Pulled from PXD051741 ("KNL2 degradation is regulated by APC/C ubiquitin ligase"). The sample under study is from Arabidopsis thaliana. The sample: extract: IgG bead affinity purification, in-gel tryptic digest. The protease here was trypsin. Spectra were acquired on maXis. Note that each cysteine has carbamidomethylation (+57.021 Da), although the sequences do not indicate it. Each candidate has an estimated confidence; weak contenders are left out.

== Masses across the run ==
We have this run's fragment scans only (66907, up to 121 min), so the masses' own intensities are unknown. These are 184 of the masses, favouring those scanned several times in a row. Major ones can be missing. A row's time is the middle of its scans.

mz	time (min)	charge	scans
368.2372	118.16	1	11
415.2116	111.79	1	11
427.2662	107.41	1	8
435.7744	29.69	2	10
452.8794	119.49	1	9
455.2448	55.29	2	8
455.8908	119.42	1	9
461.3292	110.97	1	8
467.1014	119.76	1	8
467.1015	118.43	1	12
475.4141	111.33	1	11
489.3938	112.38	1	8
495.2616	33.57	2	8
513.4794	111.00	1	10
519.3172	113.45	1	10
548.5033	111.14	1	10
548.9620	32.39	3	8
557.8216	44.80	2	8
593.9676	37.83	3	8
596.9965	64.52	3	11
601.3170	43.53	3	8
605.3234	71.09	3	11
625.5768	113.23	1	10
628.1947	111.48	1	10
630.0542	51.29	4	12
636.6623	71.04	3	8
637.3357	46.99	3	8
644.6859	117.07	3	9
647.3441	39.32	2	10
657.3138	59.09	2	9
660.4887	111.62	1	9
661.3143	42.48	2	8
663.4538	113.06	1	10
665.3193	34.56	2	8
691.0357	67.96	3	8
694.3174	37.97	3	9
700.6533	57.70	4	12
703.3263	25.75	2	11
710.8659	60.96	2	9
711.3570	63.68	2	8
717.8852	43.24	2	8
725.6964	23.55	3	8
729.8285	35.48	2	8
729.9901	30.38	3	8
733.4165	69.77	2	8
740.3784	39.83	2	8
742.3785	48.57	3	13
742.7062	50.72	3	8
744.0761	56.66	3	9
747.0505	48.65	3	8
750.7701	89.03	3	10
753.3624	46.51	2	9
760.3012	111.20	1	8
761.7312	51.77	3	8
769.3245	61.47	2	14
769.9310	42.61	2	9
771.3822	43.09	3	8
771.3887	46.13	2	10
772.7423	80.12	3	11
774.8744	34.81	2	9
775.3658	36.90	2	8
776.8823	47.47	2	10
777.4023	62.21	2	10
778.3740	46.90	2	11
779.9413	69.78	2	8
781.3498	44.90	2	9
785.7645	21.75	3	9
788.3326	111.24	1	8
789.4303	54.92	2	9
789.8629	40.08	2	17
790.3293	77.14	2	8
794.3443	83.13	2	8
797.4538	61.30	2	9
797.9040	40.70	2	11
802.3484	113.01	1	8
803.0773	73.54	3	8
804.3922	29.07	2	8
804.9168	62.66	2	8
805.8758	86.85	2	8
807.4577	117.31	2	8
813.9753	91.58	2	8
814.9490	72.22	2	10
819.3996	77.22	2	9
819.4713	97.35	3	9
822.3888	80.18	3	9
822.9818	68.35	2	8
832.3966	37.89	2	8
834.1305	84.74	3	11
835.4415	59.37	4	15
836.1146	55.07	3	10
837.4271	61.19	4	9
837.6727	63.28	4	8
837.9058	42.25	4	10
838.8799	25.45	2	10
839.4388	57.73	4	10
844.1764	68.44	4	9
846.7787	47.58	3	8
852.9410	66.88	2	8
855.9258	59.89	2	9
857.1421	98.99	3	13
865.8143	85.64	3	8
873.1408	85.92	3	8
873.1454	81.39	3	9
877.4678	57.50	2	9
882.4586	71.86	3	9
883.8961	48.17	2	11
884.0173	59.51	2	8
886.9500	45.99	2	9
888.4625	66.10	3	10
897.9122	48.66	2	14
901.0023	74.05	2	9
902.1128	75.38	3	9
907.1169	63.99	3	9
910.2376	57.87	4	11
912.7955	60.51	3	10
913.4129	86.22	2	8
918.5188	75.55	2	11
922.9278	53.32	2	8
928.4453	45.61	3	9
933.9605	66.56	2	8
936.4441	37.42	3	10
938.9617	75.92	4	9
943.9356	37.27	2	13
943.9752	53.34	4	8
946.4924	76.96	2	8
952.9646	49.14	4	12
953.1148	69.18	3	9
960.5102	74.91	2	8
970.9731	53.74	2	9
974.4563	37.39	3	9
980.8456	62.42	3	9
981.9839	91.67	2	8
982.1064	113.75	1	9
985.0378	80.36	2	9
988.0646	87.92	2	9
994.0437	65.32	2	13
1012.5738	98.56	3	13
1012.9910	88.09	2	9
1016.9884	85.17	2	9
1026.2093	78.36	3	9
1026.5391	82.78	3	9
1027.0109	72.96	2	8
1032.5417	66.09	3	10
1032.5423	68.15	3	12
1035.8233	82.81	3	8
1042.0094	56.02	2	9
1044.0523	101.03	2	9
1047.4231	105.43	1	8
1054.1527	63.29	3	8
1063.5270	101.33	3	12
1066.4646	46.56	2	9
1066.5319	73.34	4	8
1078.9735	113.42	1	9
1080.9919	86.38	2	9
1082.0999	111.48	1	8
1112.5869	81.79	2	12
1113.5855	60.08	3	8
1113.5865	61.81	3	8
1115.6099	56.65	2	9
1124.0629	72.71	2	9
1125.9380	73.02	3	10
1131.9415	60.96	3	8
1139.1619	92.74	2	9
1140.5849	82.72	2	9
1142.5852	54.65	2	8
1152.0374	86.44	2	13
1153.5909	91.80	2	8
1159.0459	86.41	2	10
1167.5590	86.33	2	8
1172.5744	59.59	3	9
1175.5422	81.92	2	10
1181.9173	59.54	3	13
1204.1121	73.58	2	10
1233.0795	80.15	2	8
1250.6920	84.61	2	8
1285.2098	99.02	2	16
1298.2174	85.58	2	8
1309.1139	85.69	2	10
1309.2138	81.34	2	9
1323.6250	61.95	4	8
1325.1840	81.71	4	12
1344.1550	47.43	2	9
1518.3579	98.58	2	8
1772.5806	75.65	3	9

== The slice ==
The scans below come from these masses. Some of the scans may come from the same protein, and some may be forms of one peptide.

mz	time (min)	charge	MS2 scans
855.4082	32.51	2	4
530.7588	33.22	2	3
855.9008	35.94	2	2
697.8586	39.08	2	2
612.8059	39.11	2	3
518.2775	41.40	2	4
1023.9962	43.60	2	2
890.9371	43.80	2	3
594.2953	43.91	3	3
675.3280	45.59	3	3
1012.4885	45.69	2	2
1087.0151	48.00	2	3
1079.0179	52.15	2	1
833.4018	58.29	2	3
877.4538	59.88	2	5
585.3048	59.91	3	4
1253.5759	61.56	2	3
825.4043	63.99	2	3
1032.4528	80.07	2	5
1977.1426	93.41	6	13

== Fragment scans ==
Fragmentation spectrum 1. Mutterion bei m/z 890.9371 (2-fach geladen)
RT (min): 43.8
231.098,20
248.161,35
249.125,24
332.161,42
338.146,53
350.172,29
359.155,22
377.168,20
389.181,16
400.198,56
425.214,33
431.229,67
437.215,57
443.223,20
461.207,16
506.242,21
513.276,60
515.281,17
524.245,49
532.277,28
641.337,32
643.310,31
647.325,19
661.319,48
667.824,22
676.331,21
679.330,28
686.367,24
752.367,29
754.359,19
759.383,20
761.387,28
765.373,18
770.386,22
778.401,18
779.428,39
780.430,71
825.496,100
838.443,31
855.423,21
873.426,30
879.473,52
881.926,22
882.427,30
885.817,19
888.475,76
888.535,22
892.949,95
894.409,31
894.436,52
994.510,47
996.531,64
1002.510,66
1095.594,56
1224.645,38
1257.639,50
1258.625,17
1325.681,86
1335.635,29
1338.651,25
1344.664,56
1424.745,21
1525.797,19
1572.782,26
Sequences that fit: {"AHEVSPEDETIADVLR": "90%"}
Identified fragments:
437.215: b_4
1344.664: y_12
338.146: b_3
1257.639: y_11
524.245: b_5
882.427: precursor-NH3²⁺
1572.782: y_14
881.926: precursor-H2O²⁺
855.423: y_15²⁺
506.242: b_5-H2O

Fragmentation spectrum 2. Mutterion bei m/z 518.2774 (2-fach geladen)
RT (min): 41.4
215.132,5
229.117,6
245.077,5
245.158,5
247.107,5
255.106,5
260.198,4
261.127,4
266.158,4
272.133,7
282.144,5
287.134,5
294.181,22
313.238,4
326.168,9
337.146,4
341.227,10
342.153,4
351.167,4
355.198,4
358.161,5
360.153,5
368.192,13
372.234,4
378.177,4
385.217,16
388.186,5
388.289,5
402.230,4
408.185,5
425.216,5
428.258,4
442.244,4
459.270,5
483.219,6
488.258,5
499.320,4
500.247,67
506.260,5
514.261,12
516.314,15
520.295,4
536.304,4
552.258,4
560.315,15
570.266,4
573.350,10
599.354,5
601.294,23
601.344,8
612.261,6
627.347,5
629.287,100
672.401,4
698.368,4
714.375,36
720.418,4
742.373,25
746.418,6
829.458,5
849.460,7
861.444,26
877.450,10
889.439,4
Sequences that fit: {"DRLDELFK": "99%"}
Identified fragments:
629.287: b_5
500.247: b_4
714.375: a_6
861.444: a_7
742.373: b_6
601.294: a_5
294.181: y_2
385.217: b_3
368.192: b_3-NH3
514.261: internal RLDE
326.168: y_5²⁺
272.133: b_2
229.117: internal LD
483.219: b_4-NH3
746.418: y_6-H2O
612.261: b_5-NH3
255.106: b_2-NH3
358.161: internal LDE
245.077: internal DE
536.304: y_4
889.439: b_7

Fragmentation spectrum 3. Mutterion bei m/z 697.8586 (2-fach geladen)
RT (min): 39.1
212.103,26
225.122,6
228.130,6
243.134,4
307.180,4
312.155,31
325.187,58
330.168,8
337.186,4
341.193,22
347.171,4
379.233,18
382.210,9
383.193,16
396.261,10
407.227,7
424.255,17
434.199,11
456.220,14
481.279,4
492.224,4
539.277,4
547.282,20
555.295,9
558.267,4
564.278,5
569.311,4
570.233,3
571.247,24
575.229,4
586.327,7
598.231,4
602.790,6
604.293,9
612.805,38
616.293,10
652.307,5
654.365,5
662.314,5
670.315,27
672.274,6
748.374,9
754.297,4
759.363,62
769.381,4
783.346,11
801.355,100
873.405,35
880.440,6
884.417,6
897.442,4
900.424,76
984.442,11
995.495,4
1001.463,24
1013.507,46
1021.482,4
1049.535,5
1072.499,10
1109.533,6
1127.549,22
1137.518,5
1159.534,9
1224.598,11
Sequences that fit: {"GIPNLVMVDDHGK": "99%"}
Identified fragments:
801.355: y_7
900.424: y_8
325.187: internal IPN
1013.507: y_9
612.805: y_11²⁺
670.315: y_6
212.103: internal PN
571.247: y_5
341.193: y_3
1127.549: y_10
424.255: internal PNLV
456.220: y_4
1224.598: y_11
783.346: y_7-H2O
616.293: b_12-NH3²⁺
382.210: b_4
604.293: y_11-NH3²⁺
555.295: internal PNLVM
1109.533: y_10-H2O
564.278: y_10²⁺
654.365: internal PNLVMV
652.307: y_6-H2O
995.495: y_9-H2O

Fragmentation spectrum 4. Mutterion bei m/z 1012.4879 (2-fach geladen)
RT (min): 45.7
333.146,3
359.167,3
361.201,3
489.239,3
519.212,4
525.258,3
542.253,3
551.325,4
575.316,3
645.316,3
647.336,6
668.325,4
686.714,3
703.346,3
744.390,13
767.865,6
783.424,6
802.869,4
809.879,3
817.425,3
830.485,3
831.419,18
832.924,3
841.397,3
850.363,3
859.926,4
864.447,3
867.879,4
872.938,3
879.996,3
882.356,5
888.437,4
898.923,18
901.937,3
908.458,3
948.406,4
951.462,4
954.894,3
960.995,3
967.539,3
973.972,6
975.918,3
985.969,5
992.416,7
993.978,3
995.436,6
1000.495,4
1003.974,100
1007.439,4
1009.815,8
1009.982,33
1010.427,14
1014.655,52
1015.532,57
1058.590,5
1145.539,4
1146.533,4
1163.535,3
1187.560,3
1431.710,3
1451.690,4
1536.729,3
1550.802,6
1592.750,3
Sequences that fit: {"QVN[Deamidated]GDDAQDLHSLLSSPAR": "35%"}
Identified fragments:
1003.974: precursor-NH3²⁺
898.923: y_17²⁺
967.539: y_9
841.397: b_16²⁺
830.485: y_8

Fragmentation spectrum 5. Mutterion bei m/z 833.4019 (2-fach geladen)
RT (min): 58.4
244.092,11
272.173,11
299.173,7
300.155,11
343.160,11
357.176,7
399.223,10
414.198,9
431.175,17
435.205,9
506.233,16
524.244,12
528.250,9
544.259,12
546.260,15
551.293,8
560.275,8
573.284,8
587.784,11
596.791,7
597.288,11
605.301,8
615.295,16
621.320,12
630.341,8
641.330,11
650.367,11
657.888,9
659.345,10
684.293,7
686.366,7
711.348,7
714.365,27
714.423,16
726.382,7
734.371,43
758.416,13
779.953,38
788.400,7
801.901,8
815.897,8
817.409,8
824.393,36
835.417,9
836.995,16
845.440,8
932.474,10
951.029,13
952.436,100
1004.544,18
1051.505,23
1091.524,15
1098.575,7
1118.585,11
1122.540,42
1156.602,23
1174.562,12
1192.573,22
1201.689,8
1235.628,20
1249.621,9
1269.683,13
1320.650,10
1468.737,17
Sequences that fit: {"M[Oxidation]PWLAVPFTDSETR": "90%"}
Identified fragments:
952.436: y_8
1122.540: y_10
824.393: precursor-H2O²⁺
714.365: b_6
1051.505: y_9
1235.628: y_11
431.175: b_3
615.295: b_5
544.259: b_4
1174.562: b_10
597.288: b_5-H2O
650.367: b_6-CH4SO
686.366: a_6

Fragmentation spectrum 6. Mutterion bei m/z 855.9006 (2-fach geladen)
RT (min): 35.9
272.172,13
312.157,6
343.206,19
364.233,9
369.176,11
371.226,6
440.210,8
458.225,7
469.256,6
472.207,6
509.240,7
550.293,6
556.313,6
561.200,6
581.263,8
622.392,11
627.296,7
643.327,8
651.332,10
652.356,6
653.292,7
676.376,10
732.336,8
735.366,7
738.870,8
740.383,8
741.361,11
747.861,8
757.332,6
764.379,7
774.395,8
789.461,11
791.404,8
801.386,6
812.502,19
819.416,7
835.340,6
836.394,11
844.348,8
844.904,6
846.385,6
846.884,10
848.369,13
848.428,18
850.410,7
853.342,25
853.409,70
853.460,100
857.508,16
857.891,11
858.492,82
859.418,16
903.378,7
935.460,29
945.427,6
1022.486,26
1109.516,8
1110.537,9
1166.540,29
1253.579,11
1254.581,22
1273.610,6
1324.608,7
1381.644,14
Sequences that fit: {"ESLGASGSSSGN[Deamidated]SFVAPR": "98%"}
Identified fragments:
1166.540: y_12
935.460: y_9
1022.486: y_10
343.206: y_3
848.428: y_8
1381.644: y_15
272.172: y_2
1253.579: y_13
369.176: b_4-H2O
846.884: precursor-H2O²⁺
676.376: y_6
440.210: b_5-H2O
738.870: y_16-H2O²⁺
791.404: y_7
747.861: y_16²⁺
1109.516: y_11
1324.608: y_14
458.225: b_5
627.296: y_13²⁺
312.157: b_3-H2O

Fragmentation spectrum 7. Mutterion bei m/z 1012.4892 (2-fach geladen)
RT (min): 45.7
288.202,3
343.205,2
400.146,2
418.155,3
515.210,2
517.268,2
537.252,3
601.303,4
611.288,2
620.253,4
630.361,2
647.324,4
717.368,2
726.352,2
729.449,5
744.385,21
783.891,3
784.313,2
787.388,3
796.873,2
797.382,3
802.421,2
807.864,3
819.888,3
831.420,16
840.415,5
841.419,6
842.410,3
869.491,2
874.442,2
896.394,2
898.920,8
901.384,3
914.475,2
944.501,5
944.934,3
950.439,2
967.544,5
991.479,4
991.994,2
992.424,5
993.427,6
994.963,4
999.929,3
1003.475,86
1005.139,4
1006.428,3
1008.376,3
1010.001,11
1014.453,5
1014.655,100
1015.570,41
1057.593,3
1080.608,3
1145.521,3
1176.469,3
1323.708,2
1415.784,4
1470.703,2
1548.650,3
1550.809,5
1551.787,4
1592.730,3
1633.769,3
Sequences that fit: {"QVN[Deamidated]GDDAQDLHSLLSSPAR": "50%"}
Identified fragments:
1003.475: precursor-H2O²⁺
898.920: y_17²⁺
841.419: y_16²⁺
967.544: y_9
1176.469: b_11-H2O
1080.608: y_10
630.361: y_6
517.268: y_5
515.210: b_5
1323.708: y_12
343.205: y_3

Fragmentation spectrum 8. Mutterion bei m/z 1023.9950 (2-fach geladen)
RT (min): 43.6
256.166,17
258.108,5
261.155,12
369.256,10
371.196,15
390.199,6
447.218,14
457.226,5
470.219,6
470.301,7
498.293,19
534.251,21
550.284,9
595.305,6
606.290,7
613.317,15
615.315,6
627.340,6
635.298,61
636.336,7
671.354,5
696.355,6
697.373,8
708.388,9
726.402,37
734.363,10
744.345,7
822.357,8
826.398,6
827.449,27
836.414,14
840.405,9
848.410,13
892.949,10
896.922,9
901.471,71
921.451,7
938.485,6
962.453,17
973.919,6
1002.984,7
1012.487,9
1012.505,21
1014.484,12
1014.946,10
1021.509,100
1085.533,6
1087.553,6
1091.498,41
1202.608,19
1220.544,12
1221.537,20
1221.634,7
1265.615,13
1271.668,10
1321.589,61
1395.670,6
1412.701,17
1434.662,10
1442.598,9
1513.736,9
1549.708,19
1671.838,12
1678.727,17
Sequences that fit: {"GVVIEDITEENNVTSGENK": "99%"}
Identified fragments:
1321.589: y_12
635.298: y_6
1091.498: y_10
726.402: b_7
827.449: b_8
534.251: y_5
1549.708: y_14
498.293: b_5
962.453: y_9
1678.727: y_15
1412.701: b_13
256.166: b_3
613.317: b_6
447.218: y_4
848.410: y_8
261.155: y_2
1220.544: y_11
1434.662: y_13
369.256: b_4
734.363: y_7
1513.736: b_14
708.388: b_7-H2O
1085.533: b_10
390.199: y_3
1395.670: b_13-NH3
938.485: b_9-H2O
595.305: b_6-H2O
457.226: internal VIED

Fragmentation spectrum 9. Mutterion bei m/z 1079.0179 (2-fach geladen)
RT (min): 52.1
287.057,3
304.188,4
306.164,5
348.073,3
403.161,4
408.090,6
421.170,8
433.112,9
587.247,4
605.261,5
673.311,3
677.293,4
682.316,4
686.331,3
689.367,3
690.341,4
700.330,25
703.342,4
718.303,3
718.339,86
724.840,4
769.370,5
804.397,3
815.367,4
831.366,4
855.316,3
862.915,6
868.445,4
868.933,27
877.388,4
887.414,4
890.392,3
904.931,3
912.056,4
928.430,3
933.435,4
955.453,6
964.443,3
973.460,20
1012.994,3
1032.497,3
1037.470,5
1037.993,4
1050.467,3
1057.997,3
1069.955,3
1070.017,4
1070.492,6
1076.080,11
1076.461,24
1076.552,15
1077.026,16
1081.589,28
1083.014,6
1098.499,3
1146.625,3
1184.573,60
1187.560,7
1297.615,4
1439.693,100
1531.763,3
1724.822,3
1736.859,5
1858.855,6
Sequences that fit: {"SGFEPSIPSAPPADLQEQMR": "90%"}
Identified fragments:
1439.693: y_13
718.339: b_7
1184.573: y_10
868.933: y_16²⁺
700.330: b_7-H2O
973.460: b_10
421.170: b_4
955.453: b_10-H2O
1070.492: precursor-NH3²⁺
1736.859: y_16
605.261: b_6
403.161: b_4-H2O
690.341: a_7
1070.017: precursor-H2O²⁺
587.247: b_6-H2O
804.397: y_6
673.311: y_5-H2O

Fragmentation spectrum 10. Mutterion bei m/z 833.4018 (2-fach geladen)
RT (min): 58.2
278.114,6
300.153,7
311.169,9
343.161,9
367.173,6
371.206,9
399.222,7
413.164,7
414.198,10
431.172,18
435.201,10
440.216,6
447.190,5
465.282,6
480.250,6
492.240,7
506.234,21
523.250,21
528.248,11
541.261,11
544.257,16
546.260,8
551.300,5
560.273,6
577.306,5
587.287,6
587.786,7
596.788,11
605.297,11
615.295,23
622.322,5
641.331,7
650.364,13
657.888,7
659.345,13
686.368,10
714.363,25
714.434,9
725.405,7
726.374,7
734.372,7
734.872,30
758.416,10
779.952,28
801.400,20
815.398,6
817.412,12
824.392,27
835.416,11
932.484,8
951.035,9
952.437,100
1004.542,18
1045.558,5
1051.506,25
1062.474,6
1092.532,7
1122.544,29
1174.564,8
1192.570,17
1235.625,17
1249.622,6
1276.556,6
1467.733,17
Same precursor as scan 5 and at about the same time. Recurring here: that scan's b_4, b_5, b_6, b_10, y_8, y_9, y_10 and y_11.
Sequences that fit: {"M[Oxidation]PWLAVPFTDSETR": "90%"}
Identified fragments:
952.437: y_8
1122.544: y_10
824.392: precursor-H2O²⁺
714.363: b_6
1051.506: y_9
615.295: b_5
801.400: precursor-CH4SO²⁺
431.172: b_3
1235.625: y_11
544.257: b_4
650.364: b_6-CH4SO
686.368: a_6
371.206: internal WLA
1174.564: b_10
413.164: b_3-H2O
492.240: y_4
367.173: b_3-CH4SO
551.300: b_5-CH4SO

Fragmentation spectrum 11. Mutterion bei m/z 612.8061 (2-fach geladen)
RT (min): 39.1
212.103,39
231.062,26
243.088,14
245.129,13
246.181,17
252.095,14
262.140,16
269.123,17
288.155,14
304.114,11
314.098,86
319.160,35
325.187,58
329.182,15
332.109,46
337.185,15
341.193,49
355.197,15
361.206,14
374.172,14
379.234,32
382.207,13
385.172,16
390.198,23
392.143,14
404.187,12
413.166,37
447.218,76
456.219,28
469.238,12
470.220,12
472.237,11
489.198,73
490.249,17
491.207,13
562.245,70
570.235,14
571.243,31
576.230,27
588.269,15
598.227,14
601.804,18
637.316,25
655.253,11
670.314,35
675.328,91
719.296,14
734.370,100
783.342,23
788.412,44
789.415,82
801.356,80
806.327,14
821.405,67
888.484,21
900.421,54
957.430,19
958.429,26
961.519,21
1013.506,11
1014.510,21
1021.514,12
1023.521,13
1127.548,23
Compared with scan 3, this peptide measures about 170.11 Da lighter. Shared peaks include that scan's y_3, y_4, y_5, y_6, y_7, y_8, y_9 and y_10. Moved by the same mass: that scan's b_4 to 212.103 (b_2 here).
Sequences that fit: {"PNLVMVDDHGK": "99%"}
Identified fragments:
801.356: y_7
325.187: b_3
900.421: y_8
341.193: y_3
212.103: b_2
670.314: y_6
571.243: y_5
456.219: y_4
1127.548: y_10
783.342: y_7-H2O
1013.506: y_9

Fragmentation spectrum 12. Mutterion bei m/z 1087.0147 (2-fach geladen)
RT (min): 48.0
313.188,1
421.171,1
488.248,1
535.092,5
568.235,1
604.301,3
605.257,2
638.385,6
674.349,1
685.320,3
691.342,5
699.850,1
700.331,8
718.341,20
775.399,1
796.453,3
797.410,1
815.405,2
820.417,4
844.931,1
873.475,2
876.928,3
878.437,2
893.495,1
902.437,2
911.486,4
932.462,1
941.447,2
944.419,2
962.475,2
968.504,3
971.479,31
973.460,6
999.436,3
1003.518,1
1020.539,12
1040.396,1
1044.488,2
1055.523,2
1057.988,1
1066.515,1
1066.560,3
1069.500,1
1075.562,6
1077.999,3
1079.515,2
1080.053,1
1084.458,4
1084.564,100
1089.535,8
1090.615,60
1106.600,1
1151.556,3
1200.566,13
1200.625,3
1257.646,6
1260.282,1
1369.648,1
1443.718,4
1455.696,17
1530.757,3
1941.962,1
Compared with scan 9, the neutral mass is about 15.99 Da heavier. The peaks in common include scan 9's b_4, b_6, b_7 and b_10. Moved by the same mass, divided by the ion's charge: that scan's y_10 to 1200.566, y_13 to 1455.696, y_16²⁺ to 876.928.
Sequences that fit: {"SGFEPSIPSAPPADLQEQM[Oxidation]R": "90%"}
Identified fragments:
718.341: b_7
1455.696: y_13
1200.566: y_10
700.331: b_7-H2O
973.460: b_10
1077.999: precursor-H2O²⁺
876.928: y_16²⁺
902.437: b_9
605.257: b_6
815.405: b_8
941.447: y_17²⁺
421.171: b_4
932.462: y_17-H2O²⁺
844.931: y_16-CH4SO²⁺

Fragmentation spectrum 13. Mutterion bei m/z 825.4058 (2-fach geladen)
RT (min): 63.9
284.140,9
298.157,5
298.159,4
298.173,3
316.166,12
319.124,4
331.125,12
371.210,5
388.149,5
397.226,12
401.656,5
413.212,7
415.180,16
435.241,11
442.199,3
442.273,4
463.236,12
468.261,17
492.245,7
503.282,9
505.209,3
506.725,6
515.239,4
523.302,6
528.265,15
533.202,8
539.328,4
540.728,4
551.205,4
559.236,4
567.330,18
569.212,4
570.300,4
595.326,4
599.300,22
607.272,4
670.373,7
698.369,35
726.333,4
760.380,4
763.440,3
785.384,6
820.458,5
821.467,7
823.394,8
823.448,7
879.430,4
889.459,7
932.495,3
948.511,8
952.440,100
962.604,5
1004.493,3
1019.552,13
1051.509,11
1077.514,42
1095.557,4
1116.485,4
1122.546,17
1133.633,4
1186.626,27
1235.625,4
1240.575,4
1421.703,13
Relative to scan 10, the neutral mass is about 15.99 Da lighter. Shared peaks include that scan's y_4, y_8, y_9, y_10 and y_11. Moved by the same mass: that scan's b_3 to 415.180, b_4 to 528.265, b_5 to 599.300, b_6 to 698.369.
Sequences that fit: {"MPWLAVPFTDSETR": "99%"}
Identified fragments:
952.440: y_8
698.369: b_6
599.300: b_5
567.330: internal PWLAV
468.261: internal PWLA
1122.546: y_10
415.180: b_3
528.265: b_4
1421.703: y_12
397.226: internal PWL
1051.509: y_9
670.373: a_6
492.245: y_4
371.210: internal WLA
607.272: y_5
1235.625: y_11

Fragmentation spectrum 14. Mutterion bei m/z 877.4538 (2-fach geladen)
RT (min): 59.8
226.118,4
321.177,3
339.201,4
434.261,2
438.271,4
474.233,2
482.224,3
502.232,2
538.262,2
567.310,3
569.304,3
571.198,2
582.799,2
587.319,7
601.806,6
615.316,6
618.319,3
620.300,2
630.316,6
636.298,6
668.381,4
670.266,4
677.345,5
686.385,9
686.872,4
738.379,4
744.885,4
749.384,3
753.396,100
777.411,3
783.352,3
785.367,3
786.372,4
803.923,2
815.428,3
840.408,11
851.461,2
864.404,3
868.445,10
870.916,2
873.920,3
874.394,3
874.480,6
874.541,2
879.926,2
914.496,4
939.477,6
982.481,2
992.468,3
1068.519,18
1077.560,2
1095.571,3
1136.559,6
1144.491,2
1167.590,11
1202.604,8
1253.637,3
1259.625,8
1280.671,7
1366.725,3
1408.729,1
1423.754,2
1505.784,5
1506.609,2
Sequences that fit: {"FTPQLVEVYNELSSK": "99%"}
Identified fragments:
753.396: y_13²⁺
1068.519: y_9
1167.590: y_10
840.408: y_7
868.445: precursor-H2O²⁺
686.385: b_6
1280.671: y_11
587.319: b_5
939.477: y_8
677.345: y_6
1505.784: y_13
744.885: y_13-NH3²⁺
339.201: internal PQL
226.118: internal PQ
914.496: b_8
668.381: b_6-H2O
438.271: internal PQLV
815.428: b_7
567.310: internal PQLVE
569.304: b_5-H2O
321.177: y_3
803.923: y_14²⁺
1077.560: b_9
474.233: b_4
434.261: y_4
1408.729: y_12
Probable second peptide in the scan: AIFGSGSPFDPVVYDGK (2+, m/z 878.43): y_4 482.224, b_7 620.300, y_7 777.411, y_10 1136.559

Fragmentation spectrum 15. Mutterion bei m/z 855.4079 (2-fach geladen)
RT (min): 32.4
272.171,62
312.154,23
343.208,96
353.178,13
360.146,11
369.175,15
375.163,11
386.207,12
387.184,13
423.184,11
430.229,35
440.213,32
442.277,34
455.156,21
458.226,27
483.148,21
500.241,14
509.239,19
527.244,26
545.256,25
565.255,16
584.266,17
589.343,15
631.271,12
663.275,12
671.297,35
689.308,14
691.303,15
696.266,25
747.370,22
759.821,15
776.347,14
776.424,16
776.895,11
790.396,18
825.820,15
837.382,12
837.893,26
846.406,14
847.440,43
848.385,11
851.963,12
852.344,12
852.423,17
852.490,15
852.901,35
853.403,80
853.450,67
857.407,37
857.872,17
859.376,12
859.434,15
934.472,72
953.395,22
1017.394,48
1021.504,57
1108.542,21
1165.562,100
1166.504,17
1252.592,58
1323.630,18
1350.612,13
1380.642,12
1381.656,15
Against scan 6, this peptide measures about 0.99 Da lighter. Shared peaks include scan 6's b_5, y_2 and y_3. Shifted by that mass: scan 6's y_8 to 847.440, y_9 to 934.472, y_10 to 1021.504, y_11 to 1108.542, y_12 to 1165.562.
Sequences that fit: {"ESLGASGSSSGNSFVAPR": "99%"}
Identified fragments:
1165.562: y_12
343.208: y_3
934.472: y_9
272.171: y_2
1252.592: y_13
1021.504: y_10
847.440: y_8
430.229: a_5
671.297: b_8-H2O
442.277: y_4
440.213: b_5-H2O
458.226: b_5
527.244: b_6-H2O
545.256: b_6
312.154: b_3-H2O
747.370: y_16²⁺
1108.542: y_11
1323.630: y_14
584.266: b_7-H2O
369.175: b_4-H2O
1381.656: y_15 iso1
589.343: y_5
689.308: b_8
846.406: precursor-H2O²⁺
776.347: b_9
387.184: b_4
1380.642: y_15

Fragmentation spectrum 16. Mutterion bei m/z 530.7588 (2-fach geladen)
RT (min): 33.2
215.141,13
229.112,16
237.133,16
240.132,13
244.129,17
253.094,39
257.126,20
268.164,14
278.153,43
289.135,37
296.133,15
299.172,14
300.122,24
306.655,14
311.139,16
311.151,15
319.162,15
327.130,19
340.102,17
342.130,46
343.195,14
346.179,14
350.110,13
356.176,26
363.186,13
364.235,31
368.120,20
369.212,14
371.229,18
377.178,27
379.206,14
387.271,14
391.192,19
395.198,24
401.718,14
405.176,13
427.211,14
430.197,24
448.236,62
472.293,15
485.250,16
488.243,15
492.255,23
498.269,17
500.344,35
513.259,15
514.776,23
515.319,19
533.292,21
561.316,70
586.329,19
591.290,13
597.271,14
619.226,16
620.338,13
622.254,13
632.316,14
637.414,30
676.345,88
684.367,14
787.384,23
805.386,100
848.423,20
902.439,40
Sequences that fit: {"ASPEDIAAMR": "99%"}
Identified fragments:
805.386: y_7
676.345: y_6
561.316: y_5
448.236: y_4
342.130: internal PED
902.439: y_8
289.135: y_2-NH3

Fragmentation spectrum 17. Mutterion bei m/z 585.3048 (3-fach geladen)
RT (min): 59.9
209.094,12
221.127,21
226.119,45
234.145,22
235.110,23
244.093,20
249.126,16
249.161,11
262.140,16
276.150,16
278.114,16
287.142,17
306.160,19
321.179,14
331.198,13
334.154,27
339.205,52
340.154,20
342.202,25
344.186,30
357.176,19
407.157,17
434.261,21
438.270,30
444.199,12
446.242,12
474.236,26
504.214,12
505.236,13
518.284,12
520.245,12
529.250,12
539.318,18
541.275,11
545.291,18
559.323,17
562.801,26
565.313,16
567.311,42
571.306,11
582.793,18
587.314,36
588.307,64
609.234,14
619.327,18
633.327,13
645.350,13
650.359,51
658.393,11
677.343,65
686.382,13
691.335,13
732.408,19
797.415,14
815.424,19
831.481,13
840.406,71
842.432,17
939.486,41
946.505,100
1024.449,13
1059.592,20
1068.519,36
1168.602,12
Same neutral mass as scan 14, at another charge and at about the same time. The peaks in common include that scan's b_6, b_7, y_3, y_4, y_6, y_7, y_8 and y_9.
Sequences that fit: {"FTPQLVEVYNELSSK": "99%"}
Identified fragments:
840.406: y_7
677.343: y_6
339.205: internal PQL
567.311: internal PQLVE
939.486: y_8
1068.519: y_9
587.314: b_5
438.270: internal PQLV
474.236: b_4
342.202: internal LVE
234.145: y_2
221.127: a_2
434.261: y_4
815.424: b_7
357.176: internal NEL
545.291: y_5-H2O
559.323: a_5
407.157: internal YNE
249.126: b_2
321.179: y_3
797.415: b_7-H2O
686.382: b_6
446.242: a_4
658.393: a_6

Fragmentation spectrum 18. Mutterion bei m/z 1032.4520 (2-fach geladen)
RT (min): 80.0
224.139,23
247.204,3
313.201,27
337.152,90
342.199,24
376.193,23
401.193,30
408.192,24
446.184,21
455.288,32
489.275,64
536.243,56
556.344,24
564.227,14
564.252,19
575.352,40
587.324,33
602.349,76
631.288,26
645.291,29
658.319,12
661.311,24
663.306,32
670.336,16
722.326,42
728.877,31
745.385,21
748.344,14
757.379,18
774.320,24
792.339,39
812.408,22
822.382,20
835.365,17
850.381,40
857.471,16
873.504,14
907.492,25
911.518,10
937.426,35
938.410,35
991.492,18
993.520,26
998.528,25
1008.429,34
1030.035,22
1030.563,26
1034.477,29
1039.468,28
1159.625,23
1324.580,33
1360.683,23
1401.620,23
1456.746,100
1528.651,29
Sequences that fit: unknown

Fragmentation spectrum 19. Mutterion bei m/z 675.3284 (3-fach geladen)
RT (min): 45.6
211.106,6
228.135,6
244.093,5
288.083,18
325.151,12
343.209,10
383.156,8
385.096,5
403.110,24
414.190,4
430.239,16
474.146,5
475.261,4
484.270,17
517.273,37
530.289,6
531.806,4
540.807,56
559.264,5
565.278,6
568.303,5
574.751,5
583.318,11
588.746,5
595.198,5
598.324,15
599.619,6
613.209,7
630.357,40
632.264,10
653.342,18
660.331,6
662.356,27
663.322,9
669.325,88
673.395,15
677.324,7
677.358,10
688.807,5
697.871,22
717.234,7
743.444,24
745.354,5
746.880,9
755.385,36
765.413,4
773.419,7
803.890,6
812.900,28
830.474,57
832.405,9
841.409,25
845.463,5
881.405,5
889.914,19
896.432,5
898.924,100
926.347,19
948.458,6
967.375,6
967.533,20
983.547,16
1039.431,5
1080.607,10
Sequences that fit: {"QVN[Deamidated]GDDAQDLHSLLSSPAR": "99%"}
Identified fragments:
898.924: y_17²⁺
669.325: precursor-H2O³⁺
830.474: y_8
540.807: y_10²⁺
630.357: y_6
517.273: y_5
755.385: y_14²⁺
812.900: y_15²⁺
662.356: y_12²⁺
841.409: y_16²⁺
743.444: y_7
403.110: internal N[Deamidated]GDD
697.871: y_13²⁺
967.533: y_9
889.914: b_17²⁺
926.347: b_9-H2O
653.342: y_12-H2O²⁺
288.083: internal N[Deamidated]GD
484.270: y_9²⁺
430.239: y_4
598.324: y_11²⁺
325.151: b_3-H2O
343.209: y_3
632.264: b_12-H2O²⁺
1080.607: y_10
832.405: y_16-H2O²⁺
746.880: y_14-NH3²⁺
383.156: b_4-NH3
613.209: b_6-NH3
948.458: y_18²⁺
803.890: y_15-H2O²⁺
211.106: b_2-NH3
599.619: y_17³⁺
228.135: b_2
244.093: internal QD
745.354: b_14-H2O²⁺
688.807: b_13-H2O²⁺
881.405: b_17-NH3²⁺
588.746: b_11-H2O²⁺
1039.431: b_10-H2O
531.806: y_10-H2O²⁺
475.261: y_9-H2O²⁺

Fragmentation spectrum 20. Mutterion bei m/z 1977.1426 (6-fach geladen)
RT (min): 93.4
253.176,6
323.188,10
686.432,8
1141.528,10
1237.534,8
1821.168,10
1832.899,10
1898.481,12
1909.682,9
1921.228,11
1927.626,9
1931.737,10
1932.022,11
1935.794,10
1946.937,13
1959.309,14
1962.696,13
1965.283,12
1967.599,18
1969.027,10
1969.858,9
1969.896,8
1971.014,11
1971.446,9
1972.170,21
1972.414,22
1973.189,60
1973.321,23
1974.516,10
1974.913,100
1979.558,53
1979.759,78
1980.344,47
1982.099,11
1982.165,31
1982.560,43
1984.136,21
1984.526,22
Sequences that fit: no reliable match

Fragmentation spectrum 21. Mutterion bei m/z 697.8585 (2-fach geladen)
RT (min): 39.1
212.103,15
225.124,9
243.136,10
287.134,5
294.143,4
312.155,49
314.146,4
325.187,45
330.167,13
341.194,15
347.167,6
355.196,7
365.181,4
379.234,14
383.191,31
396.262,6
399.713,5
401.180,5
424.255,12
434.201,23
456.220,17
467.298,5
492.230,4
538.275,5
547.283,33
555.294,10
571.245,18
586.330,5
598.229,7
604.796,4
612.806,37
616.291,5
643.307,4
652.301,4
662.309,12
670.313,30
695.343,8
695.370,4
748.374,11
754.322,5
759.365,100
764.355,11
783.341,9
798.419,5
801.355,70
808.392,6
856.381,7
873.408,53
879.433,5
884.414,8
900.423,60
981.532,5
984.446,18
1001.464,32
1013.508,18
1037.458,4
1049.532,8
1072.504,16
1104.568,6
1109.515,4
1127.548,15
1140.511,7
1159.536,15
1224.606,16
Same precursor as scan 3 and at about the same time. The peaks in common include that scan's y_5, y_6, y_7, y_8, y_9, y_10, y_11 and y_11²⁺.
Sequences that fit: {"GIPNLVMVDDHGK": "99%"}
Identified fragments:
801.355: y_7
900.423: y_8
325.187: internal IPN
612.806: y_11²⁺
670.313: y_6
571.245: y_5
1013.508: y_9
456.220: y_4
1224.606: y_11
1127.548: y_10
341.194: y_3
424.255: internal PNLV
555.294: internal PNLVM
783.341: y_7-H2O
401.180: y_7²⁺
616.291: b_12-NH3²⁺
365.181: b_4-NH3
652.301: y_6-H2O

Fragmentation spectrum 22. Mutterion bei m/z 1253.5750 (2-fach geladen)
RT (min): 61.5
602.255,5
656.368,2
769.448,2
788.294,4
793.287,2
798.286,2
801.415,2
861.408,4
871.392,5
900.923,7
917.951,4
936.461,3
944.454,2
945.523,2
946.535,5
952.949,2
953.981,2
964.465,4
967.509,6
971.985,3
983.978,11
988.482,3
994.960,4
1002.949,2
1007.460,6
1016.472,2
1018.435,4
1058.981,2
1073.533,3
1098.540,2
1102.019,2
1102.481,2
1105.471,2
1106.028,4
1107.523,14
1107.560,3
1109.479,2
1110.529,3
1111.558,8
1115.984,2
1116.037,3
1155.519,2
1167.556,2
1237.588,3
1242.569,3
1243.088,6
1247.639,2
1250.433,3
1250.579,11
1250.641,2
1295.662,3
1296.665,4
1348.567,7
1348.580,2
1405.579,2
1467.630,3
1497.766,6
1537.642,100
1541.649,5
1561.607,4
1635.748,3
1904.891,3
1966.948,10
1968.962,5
Sequences that fit: none found

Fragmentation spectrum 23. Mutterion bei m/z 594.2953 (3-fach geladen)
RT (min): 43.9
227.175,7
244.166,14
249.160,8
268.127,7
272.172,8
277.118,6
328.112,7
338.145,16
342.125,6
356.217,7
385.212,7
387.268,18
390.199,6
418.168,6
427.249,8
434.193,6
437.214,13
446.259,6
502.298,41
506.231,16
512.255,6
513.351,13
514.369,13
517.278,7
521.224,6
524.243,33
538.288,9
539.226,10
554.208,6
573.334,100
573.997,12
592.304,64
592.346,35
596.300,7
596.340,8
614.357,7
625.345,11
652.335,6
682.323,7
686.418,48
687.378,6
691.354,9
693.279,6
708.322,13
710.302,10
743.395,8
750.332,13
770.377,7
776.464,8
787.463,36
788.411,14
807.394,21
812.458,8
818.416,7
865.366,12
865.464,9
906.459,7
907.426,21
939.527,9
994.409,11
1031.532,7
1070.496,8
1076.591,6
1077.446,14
The same neutral mass as scan 1, at another charge and at about the same time. Recurring here: that scan's b_3, b_4 and b_5.
Sequences that fit: {"AHEVSPEDETIADVLR": "99%"}
Identified fragments:
573.334: y_5
686.418: y_6
502.298: y_4
787.463: y_7
524.243: b_5
387.268: y_3
506.231: b_5-H2O
338.145: b_3
1077.446: b_10-H2O
437.214: b_4
750.332: b_7
865.366: b_8
994.409: b_9
539.226: b_10-H2O²⁺
1031.532: y_9

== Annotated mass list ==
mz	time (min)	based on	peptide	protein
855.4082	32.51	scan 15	ESLGASGSSSGNSFVAPR	OEP61
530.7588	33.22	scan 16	ASPEDIAAMR	OEP61
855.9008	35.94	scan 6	ESLGASGSSSGN[Deamidated]SFVAPR	OEP61
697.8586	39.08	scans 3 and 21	GIPNLVMVDDHGK	At1g60420
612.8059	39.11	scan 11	PNLVMVDDHGK	At1g60420
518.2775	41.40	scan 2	DRLDELFK	At1g60420
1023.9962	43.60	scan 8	GVVIEDITEENNVTSGENK	OEP61
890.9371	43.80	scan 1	AHEVSPEDETIADVLR	OEP61
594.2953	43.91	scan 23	AHEVSPEDETIADVLR	OEP61
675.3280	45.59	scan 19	QVN[Deamidated]GDDAQDLHSLLSSPAR	At1g60420
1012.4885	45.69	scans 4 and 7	QVN[Deamidated]GDDAQDLHSLLSSPAR (only a guess)	At1g60420, if the peptide is right
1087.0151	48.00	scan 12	SGFEPSIPSAPPADLQEQM[Oxidation]R	OEP61
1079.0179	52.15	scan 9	SGFEPSIPSAPPADLQEQMR	OEP61
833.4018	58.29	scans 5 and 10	M[Oxidation]PWLAVPFTDSETR	At1g60420
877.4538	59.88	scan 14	FTPQLVEVYNELSSK	At1g60420
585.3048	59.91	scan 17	FTPQLVEVYNELSSK	At1g60420
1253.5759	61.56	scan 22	unlabelled	-
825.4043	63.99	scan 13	MPWLAVPFTDSETR	At1g60420
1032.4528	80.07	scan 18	unlabelled	-
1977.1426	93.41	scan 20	unlabelled	-

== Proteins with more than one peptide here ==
- Scans 1, 6, 8, 9, 12, 15, 16 and 23: 5 peptides of Outer envelope protein 61 (OEP61, B7ZWR6). These scans cover residues 80-89, 206-221, 238-256 and 411-448 of its 554 residues.
- Scans 2, 3, 5, 10, 11, 13, 14, 17, 19 and 21: 6 peptides of Probable nucleoredoxin 1 (At1g60420, O80763). These scans cover residues 7-25, 61-75, 99-120 and 123-135 of its 578 residues. Scans 4 and 7 may belong here too.